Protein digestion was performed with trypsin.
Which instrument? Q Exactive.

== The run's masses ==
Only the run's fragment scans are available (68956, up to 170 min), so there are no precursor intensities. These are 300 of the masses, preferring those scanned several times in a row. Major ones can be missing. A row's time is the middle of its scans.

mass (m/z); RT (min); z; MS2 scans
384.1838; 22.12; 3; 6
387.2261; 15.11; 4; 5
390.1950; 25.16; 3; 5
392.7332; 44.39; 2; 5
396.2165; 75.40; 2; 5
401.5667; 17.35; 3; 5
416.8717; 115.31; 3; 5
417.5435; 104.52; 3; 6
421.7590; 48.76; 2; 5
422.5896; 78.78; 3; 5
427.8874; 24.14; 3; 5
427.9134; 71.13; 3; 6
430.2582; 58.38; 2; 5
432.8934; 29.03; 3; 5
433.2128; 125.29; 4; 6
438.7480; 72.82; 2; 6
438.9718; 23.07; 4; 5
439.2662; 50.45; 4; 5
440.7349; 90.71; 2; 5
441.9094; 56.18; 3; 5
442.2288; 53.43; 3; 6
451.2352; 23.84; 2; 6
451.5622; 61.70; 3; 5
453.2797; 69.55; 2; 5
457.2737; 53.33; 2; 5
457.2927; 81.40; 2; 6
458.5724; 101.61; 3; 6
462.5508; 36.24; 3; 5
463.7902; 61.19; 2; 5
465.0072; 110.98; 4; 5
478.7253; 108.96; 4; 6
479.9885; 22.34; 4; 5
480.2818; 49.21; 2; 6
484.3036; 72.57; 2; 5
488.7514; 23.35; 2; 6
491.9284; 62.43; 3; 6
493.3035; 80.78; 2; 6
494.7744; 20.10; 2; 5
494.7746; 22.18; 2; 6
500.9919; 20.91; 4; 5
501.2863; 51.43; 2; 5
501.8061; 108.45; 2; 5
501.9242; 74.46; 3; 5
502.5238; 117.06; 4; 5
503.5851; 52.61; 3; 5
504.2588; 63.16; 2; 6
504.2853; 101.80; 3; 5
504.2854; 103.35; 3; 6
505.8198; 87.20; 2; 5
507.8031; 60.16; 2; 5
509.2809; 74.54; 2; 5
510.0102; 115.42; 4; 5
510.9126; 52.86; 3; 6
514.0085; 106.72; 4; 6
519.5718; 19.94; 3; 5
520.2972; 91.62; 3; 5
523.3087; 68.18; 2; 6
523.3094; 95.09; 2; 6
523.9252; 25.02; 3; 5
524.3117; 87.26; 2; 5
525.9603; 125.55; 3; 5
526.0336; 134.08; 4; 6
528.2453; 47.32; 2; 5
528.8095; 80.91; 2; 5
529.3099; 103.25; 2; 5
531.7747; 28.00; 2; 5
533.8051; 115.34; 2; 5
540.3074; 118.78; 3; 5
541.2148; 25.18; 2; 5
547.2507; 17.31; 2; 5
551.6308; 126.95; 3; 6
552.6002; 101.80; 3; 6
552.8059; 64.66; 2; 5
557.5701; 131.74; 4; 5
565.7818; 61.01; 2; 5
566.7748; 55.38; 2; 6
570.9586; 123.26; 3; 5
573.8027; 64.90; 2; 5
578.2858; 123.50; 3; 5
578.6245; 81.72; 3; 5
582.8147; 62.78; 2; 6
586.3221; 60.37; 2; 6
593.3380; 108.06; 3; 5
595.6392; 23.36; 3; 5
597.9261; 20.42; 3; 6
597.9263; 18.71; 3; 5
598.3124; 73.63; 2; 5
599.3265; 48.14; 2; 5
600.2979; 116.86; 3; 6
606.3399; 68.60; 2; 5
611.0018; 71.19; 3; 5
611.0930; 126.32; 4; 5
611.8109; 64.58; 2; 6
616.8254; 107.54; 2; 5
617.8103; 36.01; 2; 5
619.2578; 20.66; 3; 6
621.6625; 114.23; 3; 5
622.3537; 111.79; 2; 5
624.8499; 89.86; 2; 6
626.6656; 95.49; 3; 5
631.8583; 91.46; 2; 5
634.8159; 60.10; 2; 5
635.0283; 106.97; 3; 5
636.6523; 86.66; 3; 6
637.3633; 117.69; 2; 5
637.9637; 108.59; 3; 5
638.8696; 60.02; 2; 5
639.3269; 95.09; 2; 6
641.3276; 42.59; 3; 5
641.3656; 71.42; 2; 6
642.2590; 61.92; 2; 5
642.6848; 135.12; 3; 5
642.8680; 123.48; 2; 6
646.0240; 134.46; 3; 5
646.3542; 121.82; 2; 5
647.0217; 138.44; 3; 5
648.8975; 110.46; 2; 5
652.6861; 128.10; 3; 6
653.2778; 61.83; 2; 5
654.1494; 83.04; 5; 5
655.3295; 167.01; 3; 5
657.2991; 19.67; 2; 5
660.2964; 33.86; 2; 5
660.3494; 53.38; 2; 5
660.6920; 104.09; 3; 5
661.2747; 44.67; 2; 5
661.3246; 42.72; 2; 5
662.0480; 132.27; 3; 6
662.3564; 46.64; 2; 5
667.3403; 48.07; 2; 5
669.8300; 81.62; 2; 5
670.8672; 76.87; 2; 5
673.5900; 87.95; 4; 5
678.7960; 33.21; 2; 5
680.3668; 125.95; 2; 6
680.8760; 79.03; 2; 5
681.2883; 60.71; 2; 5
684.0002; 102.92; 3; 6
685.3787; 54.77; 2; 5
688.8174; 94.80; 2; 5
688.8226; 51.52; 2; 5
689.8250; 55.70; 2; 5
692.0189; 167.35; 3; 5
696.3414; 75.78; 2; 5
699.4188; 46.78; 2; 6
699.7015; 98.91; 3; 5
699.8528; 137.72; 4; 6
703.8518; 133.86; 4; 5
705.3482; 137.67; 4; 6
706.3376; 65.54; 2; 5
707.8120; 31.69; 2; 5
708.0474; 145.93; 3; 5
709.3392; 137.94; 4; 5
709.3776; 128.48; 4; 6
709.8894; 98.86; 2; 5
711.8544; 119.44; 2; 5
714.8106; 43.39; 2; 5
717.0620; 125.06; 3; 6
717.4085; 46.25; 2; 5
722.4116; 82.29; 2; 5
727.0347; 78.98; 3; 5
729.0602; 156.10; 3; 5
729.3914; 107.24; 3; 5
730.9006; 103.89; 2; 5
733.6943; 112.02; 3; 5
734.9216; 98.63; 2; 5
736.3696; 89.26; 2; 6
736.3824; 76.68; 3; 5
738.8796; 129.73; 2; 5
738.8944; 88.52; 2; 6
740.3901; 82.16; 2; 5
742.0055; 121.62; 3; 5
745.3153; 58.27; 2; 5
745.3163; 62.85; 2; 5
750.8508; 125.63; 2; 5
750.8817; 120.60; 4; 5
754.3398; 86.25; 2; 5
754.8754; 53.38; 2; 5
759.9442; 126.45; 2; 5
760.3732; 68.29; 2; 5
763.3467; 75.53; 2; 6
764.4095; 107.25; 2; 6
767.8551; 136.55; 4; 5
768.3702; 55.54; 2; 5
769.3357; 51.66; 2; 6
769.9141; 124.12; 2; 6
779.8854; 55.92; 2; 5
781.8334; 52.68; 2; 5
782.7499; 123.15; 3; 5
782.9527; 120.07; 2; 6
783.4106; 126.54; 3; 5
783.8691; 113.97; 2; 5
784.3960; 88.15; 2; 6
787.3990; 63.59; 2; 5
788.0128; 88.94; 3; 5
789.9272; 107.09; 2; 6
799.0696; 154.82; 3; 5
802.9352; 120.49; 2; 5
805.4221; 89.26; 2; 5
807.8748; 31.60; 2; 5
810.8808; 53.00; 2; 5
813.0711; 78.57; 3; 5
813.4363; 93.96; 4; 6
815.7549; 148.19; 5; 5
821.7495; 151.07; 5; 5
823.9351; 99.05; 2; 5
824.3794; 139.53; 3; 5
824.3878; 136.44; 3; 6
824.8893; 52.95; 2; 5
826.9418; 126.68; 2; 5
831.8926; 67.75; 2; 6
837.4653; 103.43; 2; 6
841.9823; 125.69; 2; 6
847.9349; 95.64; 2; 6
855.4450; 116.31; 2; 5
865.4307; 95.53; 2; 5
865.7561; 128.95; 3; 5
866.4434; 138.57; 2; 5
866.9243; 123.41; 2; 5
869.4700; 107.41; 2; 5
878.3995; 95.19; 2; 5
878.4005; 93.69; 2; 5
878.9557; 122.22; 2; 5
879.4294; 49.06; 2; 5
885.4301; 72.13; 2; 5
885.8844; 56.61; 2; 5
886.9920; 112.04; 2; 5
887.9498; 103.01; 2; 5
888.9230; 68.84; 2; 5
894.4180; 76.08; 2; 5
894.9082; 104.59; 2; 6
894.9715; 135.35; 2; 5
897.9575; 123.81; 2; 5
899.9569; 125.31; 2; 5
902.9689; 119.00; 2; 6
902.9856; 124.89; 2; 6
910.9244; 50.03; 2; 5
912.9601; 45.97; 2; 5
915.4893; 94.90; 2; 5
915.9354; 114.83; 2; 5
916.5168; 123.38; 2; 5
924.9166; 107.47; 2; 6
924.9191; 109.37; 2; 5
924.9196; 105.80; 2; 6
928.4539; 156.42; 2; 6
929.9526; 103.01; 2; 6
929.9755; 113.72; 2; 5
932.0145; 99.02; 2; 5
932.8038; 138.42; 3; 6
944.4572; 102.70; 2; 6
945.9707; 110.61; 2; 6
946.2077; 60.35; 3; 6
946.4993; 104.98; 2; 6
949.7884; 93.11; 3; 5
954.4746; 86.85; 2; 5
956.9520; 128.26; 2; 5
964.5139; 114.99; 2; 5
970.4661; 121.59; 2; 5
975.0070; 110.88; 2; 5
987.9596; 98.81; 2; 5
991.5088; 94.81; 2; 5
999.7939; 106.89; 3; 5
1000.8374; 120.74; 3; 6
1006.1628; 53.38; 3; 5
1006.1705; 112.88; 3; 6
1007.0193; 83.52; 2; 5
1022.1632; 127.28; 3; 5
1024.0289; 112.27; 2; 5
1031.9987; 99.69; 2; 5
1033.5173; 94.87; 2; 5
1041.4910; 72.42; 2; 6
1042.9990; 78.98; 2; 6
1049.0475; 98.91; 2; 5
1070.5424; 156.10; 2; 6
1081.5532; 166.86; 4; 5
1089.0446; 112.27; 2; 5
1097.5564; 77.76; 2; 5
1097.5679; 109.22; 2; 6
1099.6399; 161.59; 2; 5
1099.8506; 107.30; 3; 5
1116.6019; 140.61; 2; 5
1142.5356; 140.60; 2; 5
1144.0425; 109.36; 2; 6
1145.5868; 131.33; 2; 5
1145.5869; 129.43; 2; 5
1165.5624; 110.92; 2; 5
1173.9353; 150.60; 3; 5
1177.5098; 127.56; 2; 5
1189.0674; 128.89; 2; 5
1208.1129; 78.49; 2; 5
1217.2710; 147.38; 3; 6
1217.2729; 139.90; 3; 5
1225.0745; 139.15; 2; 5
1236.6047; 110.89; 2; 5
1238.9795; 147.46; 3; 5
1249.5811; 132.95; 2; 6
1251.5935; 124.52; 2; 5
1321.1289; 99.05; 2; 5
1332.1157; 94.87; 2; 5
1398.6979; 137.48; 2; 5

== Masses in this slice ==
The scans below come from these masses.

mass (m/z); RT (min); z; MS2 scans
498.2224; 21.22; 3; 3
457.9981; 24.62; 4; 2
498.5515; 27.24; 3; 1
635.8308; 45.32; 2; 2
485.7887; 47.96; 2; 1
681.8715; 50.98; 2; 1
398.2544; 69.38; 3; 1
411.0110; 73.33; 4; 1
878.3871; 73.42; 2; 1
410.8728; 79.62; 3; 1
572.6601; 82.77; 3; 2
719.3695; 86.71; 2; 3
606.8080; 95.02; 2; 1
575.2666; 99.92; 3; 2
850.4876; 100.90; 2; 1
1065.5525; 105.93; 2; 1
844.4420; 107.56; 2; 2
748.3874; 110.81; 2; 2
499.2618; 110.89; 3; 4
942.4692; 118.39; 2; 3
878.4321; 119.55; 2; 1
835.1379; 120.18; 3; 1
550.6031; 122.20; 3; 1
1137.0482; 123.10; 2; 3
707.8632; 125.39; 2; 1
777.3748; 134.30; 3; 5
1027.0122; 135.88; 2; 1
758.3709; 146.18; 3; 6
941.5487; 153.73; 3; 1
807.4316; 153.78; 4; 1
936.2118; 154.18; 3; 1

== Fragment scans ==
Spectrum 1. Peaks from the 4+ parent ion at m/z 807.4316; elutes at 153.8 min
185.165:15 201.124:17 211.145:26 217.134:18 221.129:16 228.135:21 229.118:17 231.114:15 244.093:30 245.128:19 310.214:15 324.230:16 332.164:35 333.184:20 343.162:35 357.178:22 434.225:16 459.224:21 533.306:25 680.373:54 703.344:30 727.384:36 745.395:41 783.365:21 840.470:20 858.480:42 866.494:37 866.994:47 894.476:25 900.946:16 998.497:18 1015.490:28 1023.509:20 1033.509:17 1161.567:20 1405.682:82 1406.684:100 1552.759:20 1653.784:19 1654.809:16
Ranking:
1) IAM[Oxidation]LAATGLIVQDLFTFPFYSKWYTGEK | 90%
Peak identities:
* 332.164 = b3
* 343.162 = VQD internal
* 357.178 = QDL internal
* 434.225 = y4
* 703.344 = y11++
* 727.384 = b8-H2O
* 745.395 = b8
* 783.365 = y6
* 840.470 = b9-H2O
* 858.480 = b9
* 900.946 = y14++
* 998.497 = y8
* 1161.567 = y9
* 1405.682 = y11
* 1406.684 = y11 isotope
* 1552.759 = y12
* 1653.784 = y13

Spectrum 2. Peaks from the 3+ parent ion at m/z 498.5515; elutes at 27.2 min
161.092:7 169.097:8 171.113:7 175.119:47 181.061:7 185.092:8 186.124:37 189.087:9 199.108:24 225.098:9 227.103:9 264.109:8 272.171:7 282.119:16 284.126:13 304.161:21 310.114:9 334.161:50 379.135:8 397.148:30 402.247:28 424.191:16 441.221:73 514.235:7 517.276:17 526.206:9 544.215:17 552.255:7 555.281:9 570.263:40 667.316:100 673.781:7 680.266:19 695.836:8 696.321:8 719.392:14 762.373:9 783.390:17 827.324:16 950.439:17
Ranking:
1) FN[Deamidated]GHSPADPEHER | 95%
Peak identities:
* 169.097 = PA internal
* 175.119 = y1
* 185.092 = SP internal
* 199.108 = PE-CO internal
* 225.098 = HS internal
* 227.103 = PE internal
* 264.109 = GHS-H2O internal
* 282.119 = GHS internal
* 284.126 = PAD internal
* 304.161 = y2
* 310.114 = N[Deamidated]GH internal
* 334.161 = y5++
* 397.148 = N[Deamidated]GHS internal
* 424.191 = y3-NH3
* 441.221 = y3
* 526.206 = b5-H2O
* 544.215 = b5
* 552.255 = y4-H2O
* 570.263 = y4
* 667.316 = y5
* 827.324 = b8
* 950.439 = y8

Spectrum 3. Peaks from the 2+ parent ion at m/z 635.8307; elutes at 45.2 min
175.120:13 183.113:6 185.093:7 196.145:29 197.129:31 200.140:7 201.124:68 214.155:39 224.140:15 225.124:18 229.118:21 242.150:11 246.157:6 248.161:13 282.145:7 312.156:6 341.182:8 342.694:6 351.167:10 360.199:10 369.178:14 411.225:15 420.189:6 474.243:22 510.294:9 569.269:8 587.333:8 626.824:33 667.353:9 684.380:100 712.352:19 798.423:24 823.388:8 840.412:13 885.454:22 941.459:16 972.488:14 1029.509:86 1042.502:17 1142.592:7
Ranking:
1) QLGSSNPLNNAR | 99%
Peak identities:
* 175.120 = y1
* 214.155 = a2
* 224.140 = b2-H2O
* 225.124 = b2-NH3
* 242.150 = b2
* 246.157 = y2
* 282.145 = b3-NH3
* 342.694 = y6++
* 360.199 = y3
* 369.178 = b4-NH3
* 474.243 = y4
* 569.269 = b6-H2O
* 587.333 = y5
* 626.824 = p-H2O++
* 667.353 = y6-NH3
* 684.380 = y6
* 798.423 = y7
* 885.454 = y8
* 972.488 = y9
* 1029.509 = y10
* 1142.592 = y11

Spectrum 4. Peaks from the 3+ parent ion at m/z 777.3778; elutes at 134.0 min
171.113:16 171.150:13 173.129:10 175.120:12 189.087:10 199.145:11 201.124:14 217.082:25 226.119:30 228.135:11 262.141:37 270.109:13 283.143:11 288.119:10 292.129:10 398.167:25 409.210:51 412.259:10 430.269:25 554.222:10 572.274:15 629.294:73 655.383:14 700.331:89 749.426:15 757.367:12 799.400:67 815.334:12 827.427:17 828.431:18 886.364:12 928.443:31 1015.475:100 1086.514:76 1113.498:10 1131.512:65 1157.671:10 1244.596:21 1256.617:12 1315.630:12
Ranking:
1) KLSTPQGDC[Carbamidomethyl]SGLASEVAGYFDK | 99%
Peak identities:
* 171.113 = GL internal
* 173.129 = LS-CO internal
* 189.087 = ST internal
* 201.124 = LS internal
* 217.082 = SE internal
* 226.119 = PQ internal
* 228.135 = VAG internal
* 262.141 = y2
* 270.109 = ASE-H2O internal
* 283.143 = PQG internal
* 288.119 = ASE internal
* 292.129 = AGY internal
* 398.167 = PQGD internal
* 409.210 = y3
* 412.259 = b4-H2O
* 430.269 = b4
* 572.274 = y4
* 629.294 = y5
* 655.383 = b6
* 700.331 = y6
* 799.400 = y7
* 827.427 = b8
* 928.443 = y8
* 1015.475 = y9
* 1086.514 = y10
* 1113.498 = b11-H2O
* 1131.512 = b11
* 1244.596 = b12
* 1256.617 = y12
* 1315.630 = b13

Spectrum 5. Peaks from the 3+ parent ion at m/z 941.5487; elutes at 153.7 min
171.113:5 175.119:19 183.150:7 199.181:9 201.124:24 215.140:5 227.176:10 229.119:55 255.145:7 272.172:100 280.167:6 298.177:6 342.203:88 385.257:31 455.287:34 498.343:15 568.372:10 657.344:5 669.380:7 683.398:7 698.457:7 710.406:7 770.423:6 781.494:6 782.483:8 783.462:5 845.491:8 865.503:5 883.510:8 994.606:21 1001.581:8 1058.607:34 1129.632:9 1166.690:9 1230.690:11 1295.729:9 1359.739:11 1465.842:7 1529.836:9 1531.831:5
Ranking:
1) DLLLLDVAPLSLGIETAGGVM[Oxidation]TPLIKR at M+1 | 55%
Peak identities:
* 175.119 = y1
* 201.124 = a2
* 229.119 = b2
* 280.167 = PLS-H2O internal
* 298.177 = PLS internal
* 342.203 = b3
* 455.287 = b4
* 568.372 = b5
* 683.398 = b6

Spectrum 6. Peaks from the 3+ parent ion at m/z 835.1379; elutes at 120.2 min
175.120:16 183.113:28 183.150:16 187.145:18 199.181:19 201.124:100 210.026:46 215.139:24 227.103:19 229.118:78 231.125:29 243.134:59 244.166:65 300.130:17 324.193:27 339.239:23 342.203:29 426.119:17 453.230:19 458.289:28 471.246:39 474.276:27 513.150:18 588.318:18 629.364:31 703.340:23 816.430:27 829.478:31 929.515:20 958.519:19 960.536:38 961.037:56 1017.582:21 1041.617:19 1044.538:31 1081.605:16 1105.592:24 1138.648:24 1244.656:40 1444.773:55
Ranking:
1) EVIELPIKHPEIFESLGIAQP[Oxidation]K | 40%
Peak identities:
* 201.124 = a2
* 227.103 = PE internal
* 229.118 = b2
* 243.134 = y2-NH3
* 324.193 = b3-H2O
* 339.239 = PIK internal
* 342.203 = b3
* 471.246 = b4
* 629.364 = y6
* 829.478 = y8
* 958.519 = y9
* 960.536 = y17++
* 961.037 = y17++ isotope
* 1041.617 = b9-H2O
* 1081.605 = y19++
* 1105.592 = y10
* 1444.773 = y13

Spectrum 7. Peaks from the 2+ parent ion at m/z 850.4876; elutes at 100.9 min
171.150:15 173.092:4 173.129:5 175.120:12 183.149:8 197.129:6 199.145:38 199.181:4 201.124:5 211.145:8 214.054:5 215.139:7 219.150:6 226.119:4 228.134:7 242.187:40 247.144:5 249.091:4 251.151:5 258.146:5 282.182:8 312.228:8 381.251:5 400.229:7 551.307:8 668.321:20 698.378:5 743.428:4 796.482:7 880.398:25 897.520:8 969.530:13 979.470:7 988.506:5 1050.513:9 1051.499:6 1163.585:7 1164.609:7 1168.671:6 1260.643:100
Ranking:
1) VVLKPLAVPDMQFSR | 99%
Peak identities:
* 171.150 = a2
* 175.120 = y1
* 183.149 = PL-CO internal
* 197.129 = VP internal
* 199.145 = b2
* 211.145 = PL internal
* 242.187 = LK internal
* 282.182 = PLA internal
* 312.228 = b3
* 381.251 = PLAV internal
* 668.321 = y5
* 880.398 = y7
* 979.470 = y8
* 1050.513 = y9
* 1163.585 = y10
* 1260.643 = y11

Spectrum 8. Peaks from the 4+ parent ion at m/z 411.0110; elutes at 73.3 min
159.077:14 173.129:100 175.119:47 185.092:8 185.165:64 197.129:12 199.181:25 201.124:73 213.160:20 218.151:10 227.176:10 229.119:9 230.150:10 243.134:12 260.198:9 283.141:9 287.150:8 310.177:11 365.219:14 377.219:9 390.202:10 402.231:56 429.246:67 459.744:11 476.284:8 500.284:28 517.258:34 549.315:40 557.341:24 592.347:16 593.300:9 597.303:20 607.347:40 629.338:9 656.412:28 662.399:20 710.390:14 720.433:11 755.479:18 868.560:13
Ranking:
1) VSKFPTILVVKPGQK | 90%
Peak identities:
* 429.246 = y4
* 557.341 = y5
* 656.412 = y6
* 755.479 = y7
* 868.560 = y8

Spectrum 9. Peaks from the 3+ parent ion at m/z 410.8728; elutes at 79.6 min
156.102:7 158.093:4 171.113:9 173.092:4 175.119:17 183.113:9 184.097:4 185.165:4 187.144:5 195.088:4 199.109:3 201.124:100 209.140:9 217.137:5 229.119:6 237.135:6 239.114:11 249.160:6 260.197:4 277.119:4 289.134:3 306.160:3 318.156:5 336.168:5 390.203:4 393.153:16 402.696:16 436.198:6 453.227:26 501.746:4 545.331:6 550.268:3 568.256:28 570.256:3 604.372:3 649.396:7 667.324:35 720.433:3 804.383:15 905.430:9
Ranking:
1) DLPTHVDFMR | 99%
Peak identities:
* 158.093 = y1-NH3
* 171.113 = PT-CO internal
* 175.119 = y1
* 199.109 = PT internal
* 201.124 = a2
* 209.140 = HV-CO internal
* 229.119 = b2
* 237.135 = HV internal
* 239.114 = TH internal
* 289.134 = y2-NH3
* 306.160 = y2
* 318.156 = PTH-H2O internal
* 336.168 = PTH internal
* 402.696 = y6++
* 436.198 = y3-NH3
* 453.227 = y3
* 501.746 = y8++
* 568.256 = y4
* 667.324 = y5
* 804.383 = y6
* 905.430 = y7

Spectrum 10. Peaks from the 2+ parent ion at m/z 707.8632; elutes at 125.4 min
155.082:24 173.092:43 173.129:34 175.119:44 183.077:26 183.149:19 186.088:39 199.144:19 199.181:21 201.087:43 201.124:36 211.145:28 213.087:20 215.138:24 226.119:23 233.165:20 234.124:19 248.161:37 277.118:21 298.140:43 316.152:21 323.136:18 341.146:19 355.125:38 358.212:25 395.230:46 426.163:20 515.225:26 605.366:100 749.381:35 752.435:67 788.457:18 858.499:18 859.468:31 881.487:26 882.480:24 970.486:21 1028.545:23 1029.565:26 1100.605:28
Ranking:
1) EAANFEFPIFTK at M+1 | 50%
2) EAANFEFPLFTK at M+1 | 50%
The I/L forms fit the peaks equally well.
Peak identities (top candidate):
* 173.092 = a2
* 183.077 = b2-H2O
* 201.087 = b2
* 248.161 = y2
* 358.212 = FPI internal
* 395.230 = y3
* 515.225 = b5-H2O
* 605.366 = y5
* 752.435 = y6
* 1028.545 = y8

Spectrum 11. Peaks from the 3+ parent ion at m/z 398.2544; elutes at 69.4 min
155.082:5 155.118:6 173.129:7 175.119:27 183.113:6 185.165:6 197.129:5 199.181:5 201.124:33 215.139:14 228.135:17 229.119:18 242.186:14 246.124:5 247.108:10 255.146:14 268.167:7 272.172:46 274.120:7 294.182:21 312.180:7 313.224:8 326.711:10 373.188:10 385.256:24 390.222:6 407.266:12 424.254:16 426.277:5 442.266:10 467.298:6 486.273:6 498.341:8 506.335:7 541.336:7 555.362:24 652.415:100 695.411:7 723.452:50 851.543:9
Ranking:
1) VEIKAPGIIPR | 99%
Peak identities:
* 155.082 = PG internal
* 175.119 = y1
* 201.124 = a2
* 229.119 = b2
* 242.186 = IK internal
* 255.146 = y2-NH3
* 268.167 = PGI internal
* 272.172 = y2
* 313.224 = IKA internal
* 326.711 = y6++
* 385.256 = y3
* 426.277 = y8++
* 442.266 = EIKA internal
* 498.341 = y4
* 541.336 = b5
* 555.362 = y5
* 652.415 = y6
* 695.411 = b7
* 723.452 = y7
* 851.543 = y8

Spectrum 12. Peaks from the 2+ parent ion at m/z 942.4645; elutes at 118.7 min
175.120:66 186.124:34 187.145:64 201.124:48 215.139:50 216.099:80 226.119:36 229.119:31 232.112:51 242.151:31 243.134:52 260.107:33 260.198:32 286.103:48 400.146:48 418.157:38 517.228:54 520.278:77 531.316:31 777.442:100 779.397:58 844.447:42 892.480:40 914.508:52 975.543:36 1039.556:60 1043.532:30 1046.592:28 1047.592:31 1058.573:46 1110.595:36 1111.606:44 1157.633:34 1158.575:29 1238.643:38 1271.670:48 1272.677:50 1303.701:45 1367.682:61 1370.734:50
Ranking:
1) DSTNVEQAFITM[Oxidation]AAEIK | 99%
Peak identities:
* 260.198 = y2
* 286.103 = b3-H2O
* 400.146 = b4-H2O
* 418.157 = b4
* 517.228 = b5
* 520.278 = y9++
* 531.316 = y5
* 779.397 = y7
* 892.480 = y8
* 1039.556 = y9
* 1046.592 = y10-CH4SO
* 1047.592 = y10-CH4SO isotope
* 1110.595 = y10
* 1111.606 = y10 isotope
* 1238.643 = y11
* 1367.682 = y12

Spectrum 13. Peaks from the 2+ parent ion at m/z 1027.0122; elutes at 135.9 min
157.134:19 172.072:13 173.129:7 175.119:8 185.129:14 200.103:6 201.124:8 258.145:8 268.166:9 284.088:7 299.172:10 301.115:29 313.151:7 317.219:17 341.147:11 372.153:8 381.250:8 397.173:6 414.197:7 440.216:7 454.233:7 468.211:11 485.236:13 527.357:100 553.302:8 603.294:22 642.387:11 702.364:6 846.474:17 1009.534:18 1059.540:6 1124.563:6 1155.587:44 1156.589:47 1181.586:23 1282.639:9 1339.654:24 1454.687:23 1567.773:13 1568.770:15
Ranking: unassigned

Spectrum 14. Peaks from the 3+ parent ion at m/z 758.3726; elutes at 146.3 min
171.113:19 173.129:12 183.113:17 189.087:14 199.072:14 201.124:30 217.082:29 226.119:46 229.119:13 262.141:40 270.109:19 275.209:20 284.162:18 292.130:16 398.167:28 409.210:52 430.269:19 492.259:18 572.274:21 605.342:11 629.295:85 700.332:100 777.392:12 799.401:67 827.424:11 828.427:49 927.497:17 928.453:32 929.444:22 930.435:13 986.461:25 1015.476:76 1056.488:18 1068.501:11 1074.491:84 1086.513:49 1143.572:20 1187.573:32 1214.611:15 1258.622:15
Against scan 4, the neutral mass is about 57.02 Da lighter. Shared peaks include scan 4's y2, y3, y4, y5, y6, y7, y9 and y10. Shifted by that mass: scan 4's b11 to 1074.491, b12 to 1187.573, b13 to 1258.622.
Ranking:
1) KLSTPQGDCSGLASEVAGYFDK | 99%
Peak identities:
* 171.113 = GL internal
* 173.129 = LS-CO internal
* 183.113 = LS-H2O internal
* 189.087 = ST internal
* 199.072 = SE-H2O internal
* 201.124 = LS internal
* 217.082 = SE internal
* 226.119 = PQ internal
* 229.119 = EV internal
* 262.141 = y2
* 292.130 = AGY internal
* 398.167 = PQGD internal
* 409.210 = y3
* 430.269 = b4
* 572.274 = y4
* 629.295 = y5
* 700.332 = y6
* 799.401 = y7
* 827.424 = b8
* 930.435 = b9
* 1015.476 = y9
* 1056.488 = b11-H2O
* 1068.501 = y10-H2O
* 1074.491 = b11
* 1086.513 = y10
* 1187.573 = b12
* 1258.622 = b13

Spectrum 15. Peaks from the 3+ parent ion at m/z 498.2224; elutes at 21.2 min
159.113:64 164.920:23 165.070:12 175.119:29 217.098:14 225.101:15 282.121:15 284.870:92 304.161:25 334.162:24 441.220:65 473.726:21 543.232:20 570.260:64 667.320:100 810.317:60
Against scan 2, this peptide measures about 0.99 Da lighter. The peaks in common include scan 2's y1, y2, y3, y4, y5 and y5++. Moved by the same mass: that scan's b5 to 543.232.
Ranking:
1) FNGHSPADPEHER | 99%
Peak identities:
* 175.119 = y1
* 282.121 = GHS internal
* 304.161 = y2
* 334.162 = y5++
* 441.220 = y3
* 543.232 = b5
* 570.260 = y4
* 667.320 = y5

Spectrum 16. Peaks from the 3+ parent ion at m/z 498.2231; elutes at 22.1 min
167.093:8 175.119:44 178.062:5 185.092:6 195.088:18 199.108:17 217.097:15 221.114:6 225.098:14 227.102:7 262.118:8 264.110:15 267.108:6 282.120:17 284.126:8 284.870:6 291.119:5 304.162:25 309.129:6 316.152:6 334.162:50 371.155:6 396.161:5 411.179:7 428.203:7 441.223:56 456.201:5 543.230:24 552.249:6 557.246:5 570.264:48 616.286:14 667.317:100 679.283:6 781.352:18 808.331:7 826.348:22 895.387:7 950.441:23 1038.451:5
The same precursor as scan 15. The peaks in common include that scan's b5, y1, y2, y3, y4, y5 and y5++.
Ranking:
1) FNGHSPADPEHER | 90%
Peak identities:
* 167.093 = GH-CO internal
* 175.119 = y1
* 185.092 = SP internal
* 195.088 = GH internal
* 199.108 = PE-CO internal
* 221.114 = y3++
* 225.098 = HS internal
* 227.102 = PE internal
* 262.118 = b2
* 264.110 = GHS-H2O internal
* 267.108 = EH internal
* 282.120 = GHS internal
* 284.126 = PAD internal
* 304.162 = y2
* 309.129 = NGH internal
* 334.162 = y5++
* 371.155 = SPAD internal
* 396.161 = NGHS internal
* 428.203 = a4
* 441.223 = y3
* 456.201 = b4
* 543.230 = b5
* 552.249 = y4-H2O
* 570.264 = y4
* 616.286 = y11++
* 667.317 = y5
* 808.331 = b8-H2O
* 826.348 = b8
* 950.441 = y8

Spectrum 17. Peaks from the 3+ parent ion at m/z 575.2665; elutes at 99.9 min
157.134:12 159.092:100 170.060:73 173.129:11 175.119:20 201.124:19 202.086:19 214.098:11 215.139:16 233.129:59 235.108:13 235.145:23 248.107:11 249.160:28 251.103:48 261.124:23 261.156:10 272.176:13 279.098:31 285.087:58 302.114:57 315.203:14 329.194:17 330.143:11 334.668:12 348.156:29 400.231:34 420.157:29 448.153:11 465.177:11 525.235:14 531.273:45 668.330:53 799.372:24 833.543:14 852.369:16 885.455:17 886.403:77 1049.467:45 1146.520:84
Ranking:
1) WDYLPYSMHMAGPR | 99%
Peak identities:
* 159.092 = imm W
* 175.119 = y1
* 233.129 = PY-CO internal
* 251.103 = YS internal
* 261.124 = PY internal
* 279.098 = DY internal
* 302.114 = b2
* 329.194 = y3
* 330.143 = PYS-H2O internal
* 334.668 = y6++
* 348.156 = PYS internal
* 400.231 = y4
* 465.177 = b3
* 525.235 = y9++
* 531.273 = y5
* 668.330 = y6
* 799.372 = y7
* 886.403 = y8
* 1049.467 = y9
* 1146.520 = y10

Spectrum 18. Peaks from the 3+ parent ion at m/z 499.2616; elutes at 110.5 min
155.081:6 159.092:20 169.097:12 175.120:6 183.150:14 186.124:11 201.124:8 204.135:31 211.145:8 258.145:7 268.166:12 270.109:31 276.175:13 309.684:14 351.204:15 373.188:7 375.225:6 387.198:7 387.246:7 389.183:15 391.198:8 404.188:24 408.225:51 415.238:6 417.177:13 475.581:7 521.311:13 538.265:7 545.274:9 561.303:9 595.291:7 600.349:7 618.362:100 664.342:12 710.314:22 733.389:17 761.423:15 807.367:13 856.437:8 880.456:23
Ranking:
1) APGDFKFDPLGFGK | 99%
Peak identities:
* 155.081 = PG internal
* 169.097 = b2
* 183.150 = PL-CO internal
* 186.124 = y2-H2O
* 204.135 = y2
* 211.145 = PL internal
* 268.166 = PLG internal
* 270.109 = PGD internal
* 309.684 = y6++
* 351.204 = y3
* 373.188 = b7-H2O++
* 391.198 = y4-NH3
* 408.225 = y4
* 417.177 = PGDF internal
* 475.581 = y13+++
* 521.311 = y5
* 538.265 = DFKF internal
* 545.274 = PGDFK internal
* 618.362 = y6
* 664.342 = y12++
* 733.389 = y7
* 880.456 = y8

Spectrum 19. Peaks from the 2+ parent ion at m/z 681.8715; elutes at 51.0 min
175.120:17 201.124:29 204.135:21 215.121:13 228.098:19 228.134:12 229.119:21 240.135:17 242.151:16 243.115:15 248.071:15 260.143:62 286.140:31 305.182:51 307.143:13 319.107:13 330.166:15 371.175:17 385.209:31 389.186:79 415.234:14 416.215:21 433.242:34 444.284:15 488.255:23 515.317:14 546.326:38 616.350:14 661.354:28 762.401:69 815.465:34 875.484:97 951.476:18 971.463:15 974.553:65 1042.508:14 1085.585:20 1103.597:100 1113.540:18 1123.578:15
Ranking:
1) MKEVLTDIQTGK | 99%
Peak identities:
* 201.124 = EV-CO internal
* 204.135 = y2
* 229.119 = EV internal
* 242.151 = IQ internal
* 243.115 = b2-NH3
* 260.143 = b2
* 305.182 = y3
* 330.166 = LTD internal
* 371.175 = b3-H2O
* 389.186 = b3
* 415.234 = y4-H2O
* 416.215 = y4-NH3
* 433.242 = y4
* 488.255 = b4
* 546.326 = y5
* 616.350 = y11++
* 661.354 = y6
* 762.401 = y7
* 875.484 = y8
* 974.553 = y9
* 1085.585 = y10-H2O
* 1103.597 = y10

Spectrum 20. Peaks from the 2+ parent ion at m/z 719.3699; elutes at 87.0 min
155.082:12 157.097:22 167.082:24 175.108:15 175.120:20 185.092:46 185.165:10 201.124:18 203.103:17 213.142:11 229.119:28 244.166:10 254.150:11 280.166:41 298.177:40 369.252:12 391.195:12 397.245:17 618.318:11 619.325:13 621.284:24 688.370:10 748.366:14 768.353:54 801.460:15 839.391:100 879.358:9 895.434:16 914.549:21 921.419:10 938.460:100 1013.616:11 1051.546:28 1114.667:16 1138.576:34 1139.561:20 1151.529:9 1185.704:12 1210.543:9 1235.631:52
Ranking:
1) TTPSIVAFTESER | 99%
Peak identities:
* 175.108 = a2
* 175.120 = y1
* 185.092 = b2-H2O
* 201.124 = SI internal
* 203.103 = b2
* 280.166 = PSI-H2O internal
* 298.177 = PSI internal
* 391.195 = y3
* 397.245 = PSIV internal
* 618.318 = y11++
* 621.284 = y5
* 768.353 = y6
* 839.391 = y7
* 938.460 = y8
* 1051.546 = y9
* 1138.576 = y10
* 1235.631 = y11

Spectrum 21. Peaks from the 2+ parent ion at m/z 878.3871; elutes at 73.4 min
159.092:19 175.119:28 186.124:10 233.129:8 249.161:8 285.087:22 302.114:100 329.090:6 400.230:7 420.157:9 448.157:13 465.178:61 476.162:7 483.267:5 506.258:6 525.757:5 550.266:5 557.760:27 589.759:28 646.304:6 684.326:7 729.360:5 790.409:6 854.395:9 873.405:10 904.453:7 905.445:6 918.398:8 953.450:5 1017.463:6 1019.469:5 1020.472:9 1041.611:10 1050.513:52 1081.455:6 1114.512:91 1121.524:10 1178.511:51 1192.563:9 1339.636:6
Relative to scan 17, the neutral mass is about 31.98 Da heavier. The peaks in common include scan 17's b2, b3, y1 and y4. Moved by the same mass: that scan's y8 to 918.398, y9 to 1081.455, y10 to 1178.511.
Ranking:
1) WDYLPYSM[Oxidation]HM[Oxidation]AGPR | 99%
Peak identities:
* 159.092 = imm W
* 175.119 = y1
* 302.114 = b2
* 400.230 = y4
* 465.178 = b3
* 483.267 = y5-CH4SO
* 557.760 = y10-CH4SO++
* 589.759 = y10++
* 646.304 = y11++
* 684.326 = y6
* 854.395 = y8-CH4SO
* 918.398 = y8
* 1017.463 = y9-CH4SO
* 1081.455 = y9
* 1114.512 = y10-CH4SO
* 1178.511 = y10

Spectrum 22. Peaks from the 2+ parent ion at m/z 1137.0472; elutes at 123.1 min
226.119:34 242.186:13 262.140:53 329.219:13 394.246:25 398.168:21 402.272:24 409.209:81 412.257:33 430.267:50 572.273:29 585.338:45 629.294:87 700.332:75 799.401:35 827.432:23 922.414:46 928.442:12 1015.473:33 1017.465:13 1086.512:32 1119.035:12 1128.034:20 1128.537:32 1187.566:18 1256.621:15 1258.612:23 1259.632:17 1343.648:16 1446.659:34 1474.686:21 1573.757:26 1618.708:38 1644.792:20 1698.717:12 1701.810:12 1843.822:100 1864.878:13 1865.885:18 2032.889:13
The same neutral mass as scan 14, at another charge, but 23 min earlier. The peaks in common include scan 14's y2, y3, y4, y5, y6, y7, y9 and y10.
Ranking:
1) KLSTPQGDCSGLASEVAGYFDK | 99%
Peak identities:
* 226.119 = PQ internal
* 242.186 = b2
* 262.140 = y2
* 329.219 = b3
* 398.168 = PQGD internal
* 402.272 = a4
* 409.209 = y3
* 412.257 = b4-H2O
* 430.267 = b4
* 572.273 = y4
* 629.294 = y5
* 700.332 = y6
* 799.401 = y7
* 827.432 = b8
* 922.414 = y18++
* 928.442 = y8
* 1015.473 = y9
* 1017.465 = b10
* 1086.512 = y10
* 1128.034 = p-H2O++
* 1128.537 = p-NH3++
* 1187.566 = b12
* 1256.621 = y12
* 1258.612 = b13
* 1343.648 = y13
* 1446.659 = y14
* 1474.686 = b15
* 1573.757 = b16
* 1618.708 = y16
* 1644.792 = b17
* 1701.810 = b18
* 1843.822 = y18
* 1864.878 = b19
* 1865.885 = b19 isotope

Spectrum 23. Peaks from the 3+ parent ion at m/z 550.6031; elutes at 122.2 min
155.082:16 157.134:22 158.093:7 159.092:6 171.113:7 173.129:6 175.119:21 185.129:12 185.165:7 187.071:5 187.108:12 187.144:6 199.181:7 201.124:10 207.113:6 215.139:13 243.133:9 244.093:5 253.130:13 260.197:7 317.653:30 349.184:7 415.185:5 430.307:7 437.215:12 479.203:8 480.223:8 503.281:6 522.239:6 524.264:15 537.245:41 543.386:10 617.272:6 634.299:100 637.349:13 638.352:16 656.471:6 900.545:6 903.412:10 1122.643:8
Ranking:
1) MDKFFSFIPGMSSR | 99%
Peak identities:
* 155.082 = PG internal
* 158.093 = y1-NH3
* 175.119 = y1
* 317.653 = y6++
* 349.184 = y3
* 480.223 = y4
* 522.239 = b4
* 537.245 = y5
* 617.272 = y6-NH3
* 634.299 = y6
* 903.412 = b7

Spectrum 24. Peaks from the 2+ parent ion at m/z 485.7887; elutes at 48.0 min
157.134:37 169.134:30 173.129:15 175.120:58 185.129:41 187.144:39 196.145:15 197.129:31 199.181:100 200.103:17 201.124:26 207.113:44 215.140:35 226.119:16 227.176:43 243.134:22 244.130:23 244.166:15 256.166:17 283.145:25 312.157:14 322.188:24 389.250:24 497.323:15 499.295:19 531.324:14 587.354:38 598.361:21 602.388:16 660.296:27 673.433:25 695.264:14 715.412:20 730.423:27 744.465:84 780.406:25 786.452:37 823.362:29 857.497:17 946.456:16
Ranking:
1) LAAQGEIIR | 85%
Peak identities:
* 157.134 = a2
* 175.120 = y1
* 185.129 = b2
* 256.166 = b3
* 587.354 = y5
* 715.412 = y6
* 786.452 = y7

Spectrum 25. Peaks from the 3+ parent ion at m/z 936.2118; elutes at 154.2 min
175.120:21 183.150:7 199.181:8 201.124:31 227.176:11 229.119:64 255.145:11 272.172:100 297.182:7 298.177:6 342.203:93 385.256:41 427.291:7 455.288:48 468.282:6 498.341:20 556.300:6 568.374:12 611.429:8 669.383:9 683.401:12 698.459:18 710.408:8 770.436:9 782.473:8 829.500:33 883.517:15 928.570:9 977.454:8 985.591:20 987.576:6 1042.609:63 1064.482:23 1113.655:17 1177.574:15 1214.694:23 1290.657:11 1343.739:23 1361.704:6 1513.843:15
Ranking:
1) DLLLLDVAPLSLGIETAGGVMTPLIKR at M+1 | 90%
Peak identities:
* 175.120 = y1
* 201.124 = a2
* 229.119 = b2
* 298.177 = PLS internal
* 342.203 = b3
* 427.291 = a4
* 455.288 = b4
* 468.282 = PLSLG internal
* 568.374 = b5
* 683.401 = b6
* 782.473 = b7

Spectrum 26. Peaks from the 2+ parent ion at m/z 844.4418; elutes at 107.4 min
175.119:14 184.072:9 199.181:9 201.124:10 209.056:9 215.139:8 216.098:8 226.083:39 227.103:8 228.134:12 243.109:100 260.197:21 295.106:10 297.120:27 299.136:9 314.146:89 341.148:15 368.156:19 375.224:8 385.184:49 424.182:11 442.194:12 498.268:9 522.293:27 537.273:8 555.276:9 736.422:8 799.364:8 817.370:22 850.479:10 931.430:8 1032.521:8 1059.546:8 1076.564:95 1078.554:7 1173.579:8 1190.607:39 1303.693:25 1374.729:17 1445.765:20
Ranking:
1) NQAALNPENTIFDIK | 99%
Peak identities:
* 215.139 = TI internal
* 216.098 = NT internal
* 226.083 = b2-NH3
* 227.103 = PE internal
* 228.134 = LN internal
* 243.109 = b2
* 260.197 = y2
* 297.120 = b3-NH3
* 314.146 = b3
* 341.148 = NPE internal
* 368.156 = b4-NH3
* 375.224 = y3
* 385.184 = b4
* 442.194 = PENT internal
* 498.268 = b5
* 522.293 = y4
* 555.276 = PENTI internal
* 736.422 = y6
* 1059.546 = y9-NH3
* 1076.564 = y9
* 1173.579 = y10-NH3
* 1190.607 = y10
* 1303.693 = y11
* 1374.729 = y12
* 1445.765 = y13

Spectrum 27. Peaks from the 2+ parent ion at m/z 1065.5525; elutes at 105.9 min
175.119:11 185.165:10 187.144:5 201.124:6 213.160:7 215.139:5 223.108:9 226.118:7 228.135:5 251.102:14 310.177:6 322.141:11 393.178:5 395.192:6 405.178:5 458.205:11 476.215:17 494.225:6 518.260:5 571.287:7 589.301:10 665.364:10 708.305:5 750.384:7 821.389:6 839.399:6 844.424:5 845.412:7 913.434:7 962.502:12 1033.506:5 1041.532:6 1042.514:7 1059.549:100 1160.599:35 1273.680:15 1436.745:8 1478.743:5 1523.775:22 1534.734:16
Ranking:
1) SYAATISYLTPPAENAGLYK | 99%
Peak identities:
* 187.144 = TI-CO internal
* 201.124 = IS internal
* 215.139 = TI internal
* 223.108 = a2
* 251.102 = b2
* 310.177 = y2
* 322.141 = b3
* 393.178 = b4
* 395.192 = PPAE internal
* 476.215 = b5-H2O
* 494.225 = b5
* 589.301 = b6-H2O
* 665.364 = y6
* 839.399 = b8-H2O
* 962.502 = y9
* 1041.532 = y10-H2O
* 1042.514 = y10-NH3
* 1059.549 = y10
* 1160.599 = y11
* 1273.680 = y12
* 1436.745 = y13
* 1523.775 = y14

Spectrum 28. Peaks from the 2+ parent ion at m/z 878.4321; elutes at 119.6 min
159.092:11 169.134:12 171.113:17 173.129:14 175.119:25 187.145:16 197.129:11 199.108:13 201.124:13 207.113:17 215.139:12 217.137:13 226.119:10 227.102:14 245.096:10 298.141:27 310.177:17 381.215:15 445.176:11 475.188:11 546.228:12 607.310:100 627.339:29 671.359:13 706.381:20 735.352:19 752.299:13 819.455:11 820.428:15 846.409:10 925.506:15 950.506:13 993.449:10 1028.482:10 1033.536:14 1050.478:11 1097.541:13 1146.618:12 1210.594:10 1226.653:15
Ranking:
1) TPM[Oxidation]EALM[Oxidation]IMVPEAYK | 95%
Peak identities:
* 171.113 = a2
* 199.108 = b2
* 298.141 = PEA internal
* 310.177 = y2
* 381.215 = y3
* 445.176 = PM[Oxidation]EA internal
* 475.188 = b4
* 546.228 = b5
* 607.310 = y5
* 706.381 = y6
* 950.506 = y8
* 1050.478 = b9
* 1097.541 = y9

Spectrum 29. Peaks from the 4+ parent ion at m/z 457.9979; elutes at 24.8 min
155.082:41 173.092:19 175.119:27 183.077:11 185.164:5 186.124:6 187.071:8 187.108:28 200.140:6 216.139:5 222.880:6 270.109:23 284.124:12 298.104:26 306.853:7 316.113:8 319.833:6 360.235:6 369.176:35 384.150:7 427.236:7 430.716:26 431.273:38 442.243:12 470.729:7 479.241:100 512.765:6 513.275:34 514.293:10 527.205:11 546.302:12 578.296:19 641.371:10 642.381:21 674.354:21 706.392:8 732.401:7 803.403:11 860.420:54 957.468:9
Ranking: unassigned

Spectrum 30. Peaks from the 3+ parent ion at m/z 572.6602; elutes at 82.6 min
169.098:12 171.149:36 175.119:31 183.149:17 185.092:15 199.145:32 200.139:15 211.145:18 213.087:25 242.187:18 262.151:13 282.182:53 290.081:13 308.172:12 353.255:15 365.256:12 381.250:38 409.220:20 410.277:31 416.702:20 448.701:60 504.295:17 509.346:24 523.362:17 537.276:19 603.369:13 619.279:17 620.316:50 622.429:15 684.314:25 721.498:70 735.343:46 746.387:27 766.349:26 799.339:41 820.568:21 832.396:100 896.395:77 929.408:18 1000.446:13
Compared with scan 7, this peptide measures about 16.00 Da heavier. The peaks in common include scan 7's b2 and y1. Shifted by that mass: that scan's y5 to 684.314, y7 to 896.395.
Ranking:
1) VVLKPLAVPDM[Oxidation]QFSR | 99%
Peak identities:
* 171.149 = a2
* 175.119 = y1
* 199.145 = b2
* 262.151 = y2
* 282.182 = PLA internal
* 381.250 = PLAV internal
* 409.220 = y3
* 410.277 = KPLA internal
* 416.702 = y7-CH4SO++
* 448.701 = y7++
* 537.276 = y4
* 620.316 = y5-CH4SO
* 684.314 = y5
* 721.498 = b7
* 735.343 = y6-CH4SO
* 799.339 = y6
* 820.568 = b8
* 832.396 = y7-CH4SO
* 896.395 = y7

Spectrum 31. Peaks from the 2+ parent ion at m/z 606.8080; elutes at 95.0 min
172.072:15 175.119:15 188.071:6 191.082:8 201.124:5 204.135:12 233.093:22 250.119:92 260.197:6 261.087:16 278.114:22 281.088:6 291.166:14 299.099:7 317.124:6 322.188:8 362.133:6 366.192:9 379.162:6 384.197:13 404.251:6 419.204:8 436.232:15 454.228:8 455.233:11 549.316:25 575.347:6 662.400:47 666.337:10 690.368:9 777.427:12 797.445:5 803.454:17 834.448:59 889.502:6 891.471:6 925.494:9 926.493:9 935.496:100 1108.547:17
Ranking: unidentified

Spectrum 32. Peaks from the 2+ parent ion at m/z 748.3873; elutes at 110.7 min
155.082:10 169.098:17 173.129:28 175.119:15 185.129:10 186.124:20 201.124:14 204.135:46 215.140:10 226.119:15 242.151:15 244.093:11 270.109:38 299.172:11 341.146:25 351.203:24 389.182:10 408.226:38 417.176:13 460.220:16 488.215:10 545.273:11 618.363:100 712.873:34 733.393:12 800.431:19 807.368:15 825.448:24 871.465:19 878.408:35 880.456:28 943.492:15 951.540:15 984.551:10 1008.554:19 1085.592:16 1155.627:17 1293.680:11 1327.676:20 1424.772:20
Same neutral mass as scan 18, at another charge and at about the same time. Shared peaks include that scan's b2, y2, y3, y4, y6, y7 and y8.
Ranking:
1) APGDFKFDPLGFGK | 99%
Peak identities:
* 155.082 = PG internal
* 169.098 = b2
* 186.124 = y2-H2O
* 204.135 = y2
* 226.119 = b3
* 270.109 = PGD internal
* 341.146 = b4
* 351.203 = y3
* 408.226 = y4
* 417.176 = PGDF internal
* 460.220 = a5
* 488.215 = b5
* 545.273 = PGDFK internal
* 618.363 = y6
* 712.873 = y13++
* 733.393 = y7
* 878.408 = b8
* 880.456 = y8
* 1008.554 = y9
* 1155.627 = y10
* 1327.676 = y12

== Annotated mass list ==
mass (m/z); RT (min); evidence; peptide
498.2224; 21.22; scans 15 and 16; FNGHSPADPEHER
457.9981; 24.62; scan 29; unlabelled
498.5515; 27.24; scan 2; FN[Deamidated]GHSPADPEHER
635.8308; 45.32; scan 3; QLGSSNPLNNAR
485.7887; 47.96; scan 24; LAAQGEIIR
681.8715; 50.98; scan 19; MKEVLTDIQTGK
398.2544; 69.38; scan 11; VEIKAPGIIPR
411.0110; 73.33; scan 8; VSKFPTILVVKPGQK
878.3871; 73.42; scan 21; WDYLPYSM[Oxidation]HM[Oxidation]AGPR
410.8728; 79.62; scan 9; DLPTHVDFMR
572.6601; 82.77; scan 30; VVLKPLAVPDM[Oxidation]QFSR
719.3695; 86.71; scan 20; TTPSIVAFTESER
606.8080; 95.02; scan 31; unlabelled
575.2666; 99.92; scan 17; WDYLPYSMHMAGPR
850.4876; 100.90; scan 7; VVLKPLAVPDMQFSR
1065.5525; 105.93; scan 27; SYAATISYLTPPAENAGLYK
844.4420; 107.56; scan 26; NQAALNPENTIFDIK
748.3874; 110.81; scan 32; APGDFKFDPLGFGK
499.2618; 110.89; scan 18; APGDFKFDPLGFGK
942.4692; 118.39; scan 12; DSTNVEQAFITM[Oxidation]AAEIK
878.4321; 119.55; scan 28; TPM[Oxidation]EALM[Oxidation]IMVPEAYK
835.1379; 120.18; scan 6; EVIELPIKHPEIFESLGIAQP[Oxidation]K (only a guess)
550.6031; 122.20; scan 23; MDKFFSFIPGMSSR
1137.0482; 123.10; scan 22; KLSTPQGDCSGLASEVAGYFDK
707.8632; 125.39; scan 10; EAANFEFPIFTK at M+1 (I or L uncertain)
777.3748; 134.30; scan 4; KLSTPQGDC[Carbamidomethyl]SGLASEVAGYFDK
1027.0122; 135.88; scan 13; unlabelled
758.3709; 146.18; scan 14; KLSTPQGDCSGLASEVAGYFDK
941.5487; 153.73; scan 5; DLLLLDVAPLSLGIETAGGVM[Oxidation]TPLIKR at M+1 (uncertain)
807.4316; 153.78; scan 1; IAM[Oxidation]LAATGLIVQDLFTFPFYSKWYTGEK
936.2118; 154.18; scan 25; DLLLLDVAPLSLGIETAGGVMTPLIKR at M+1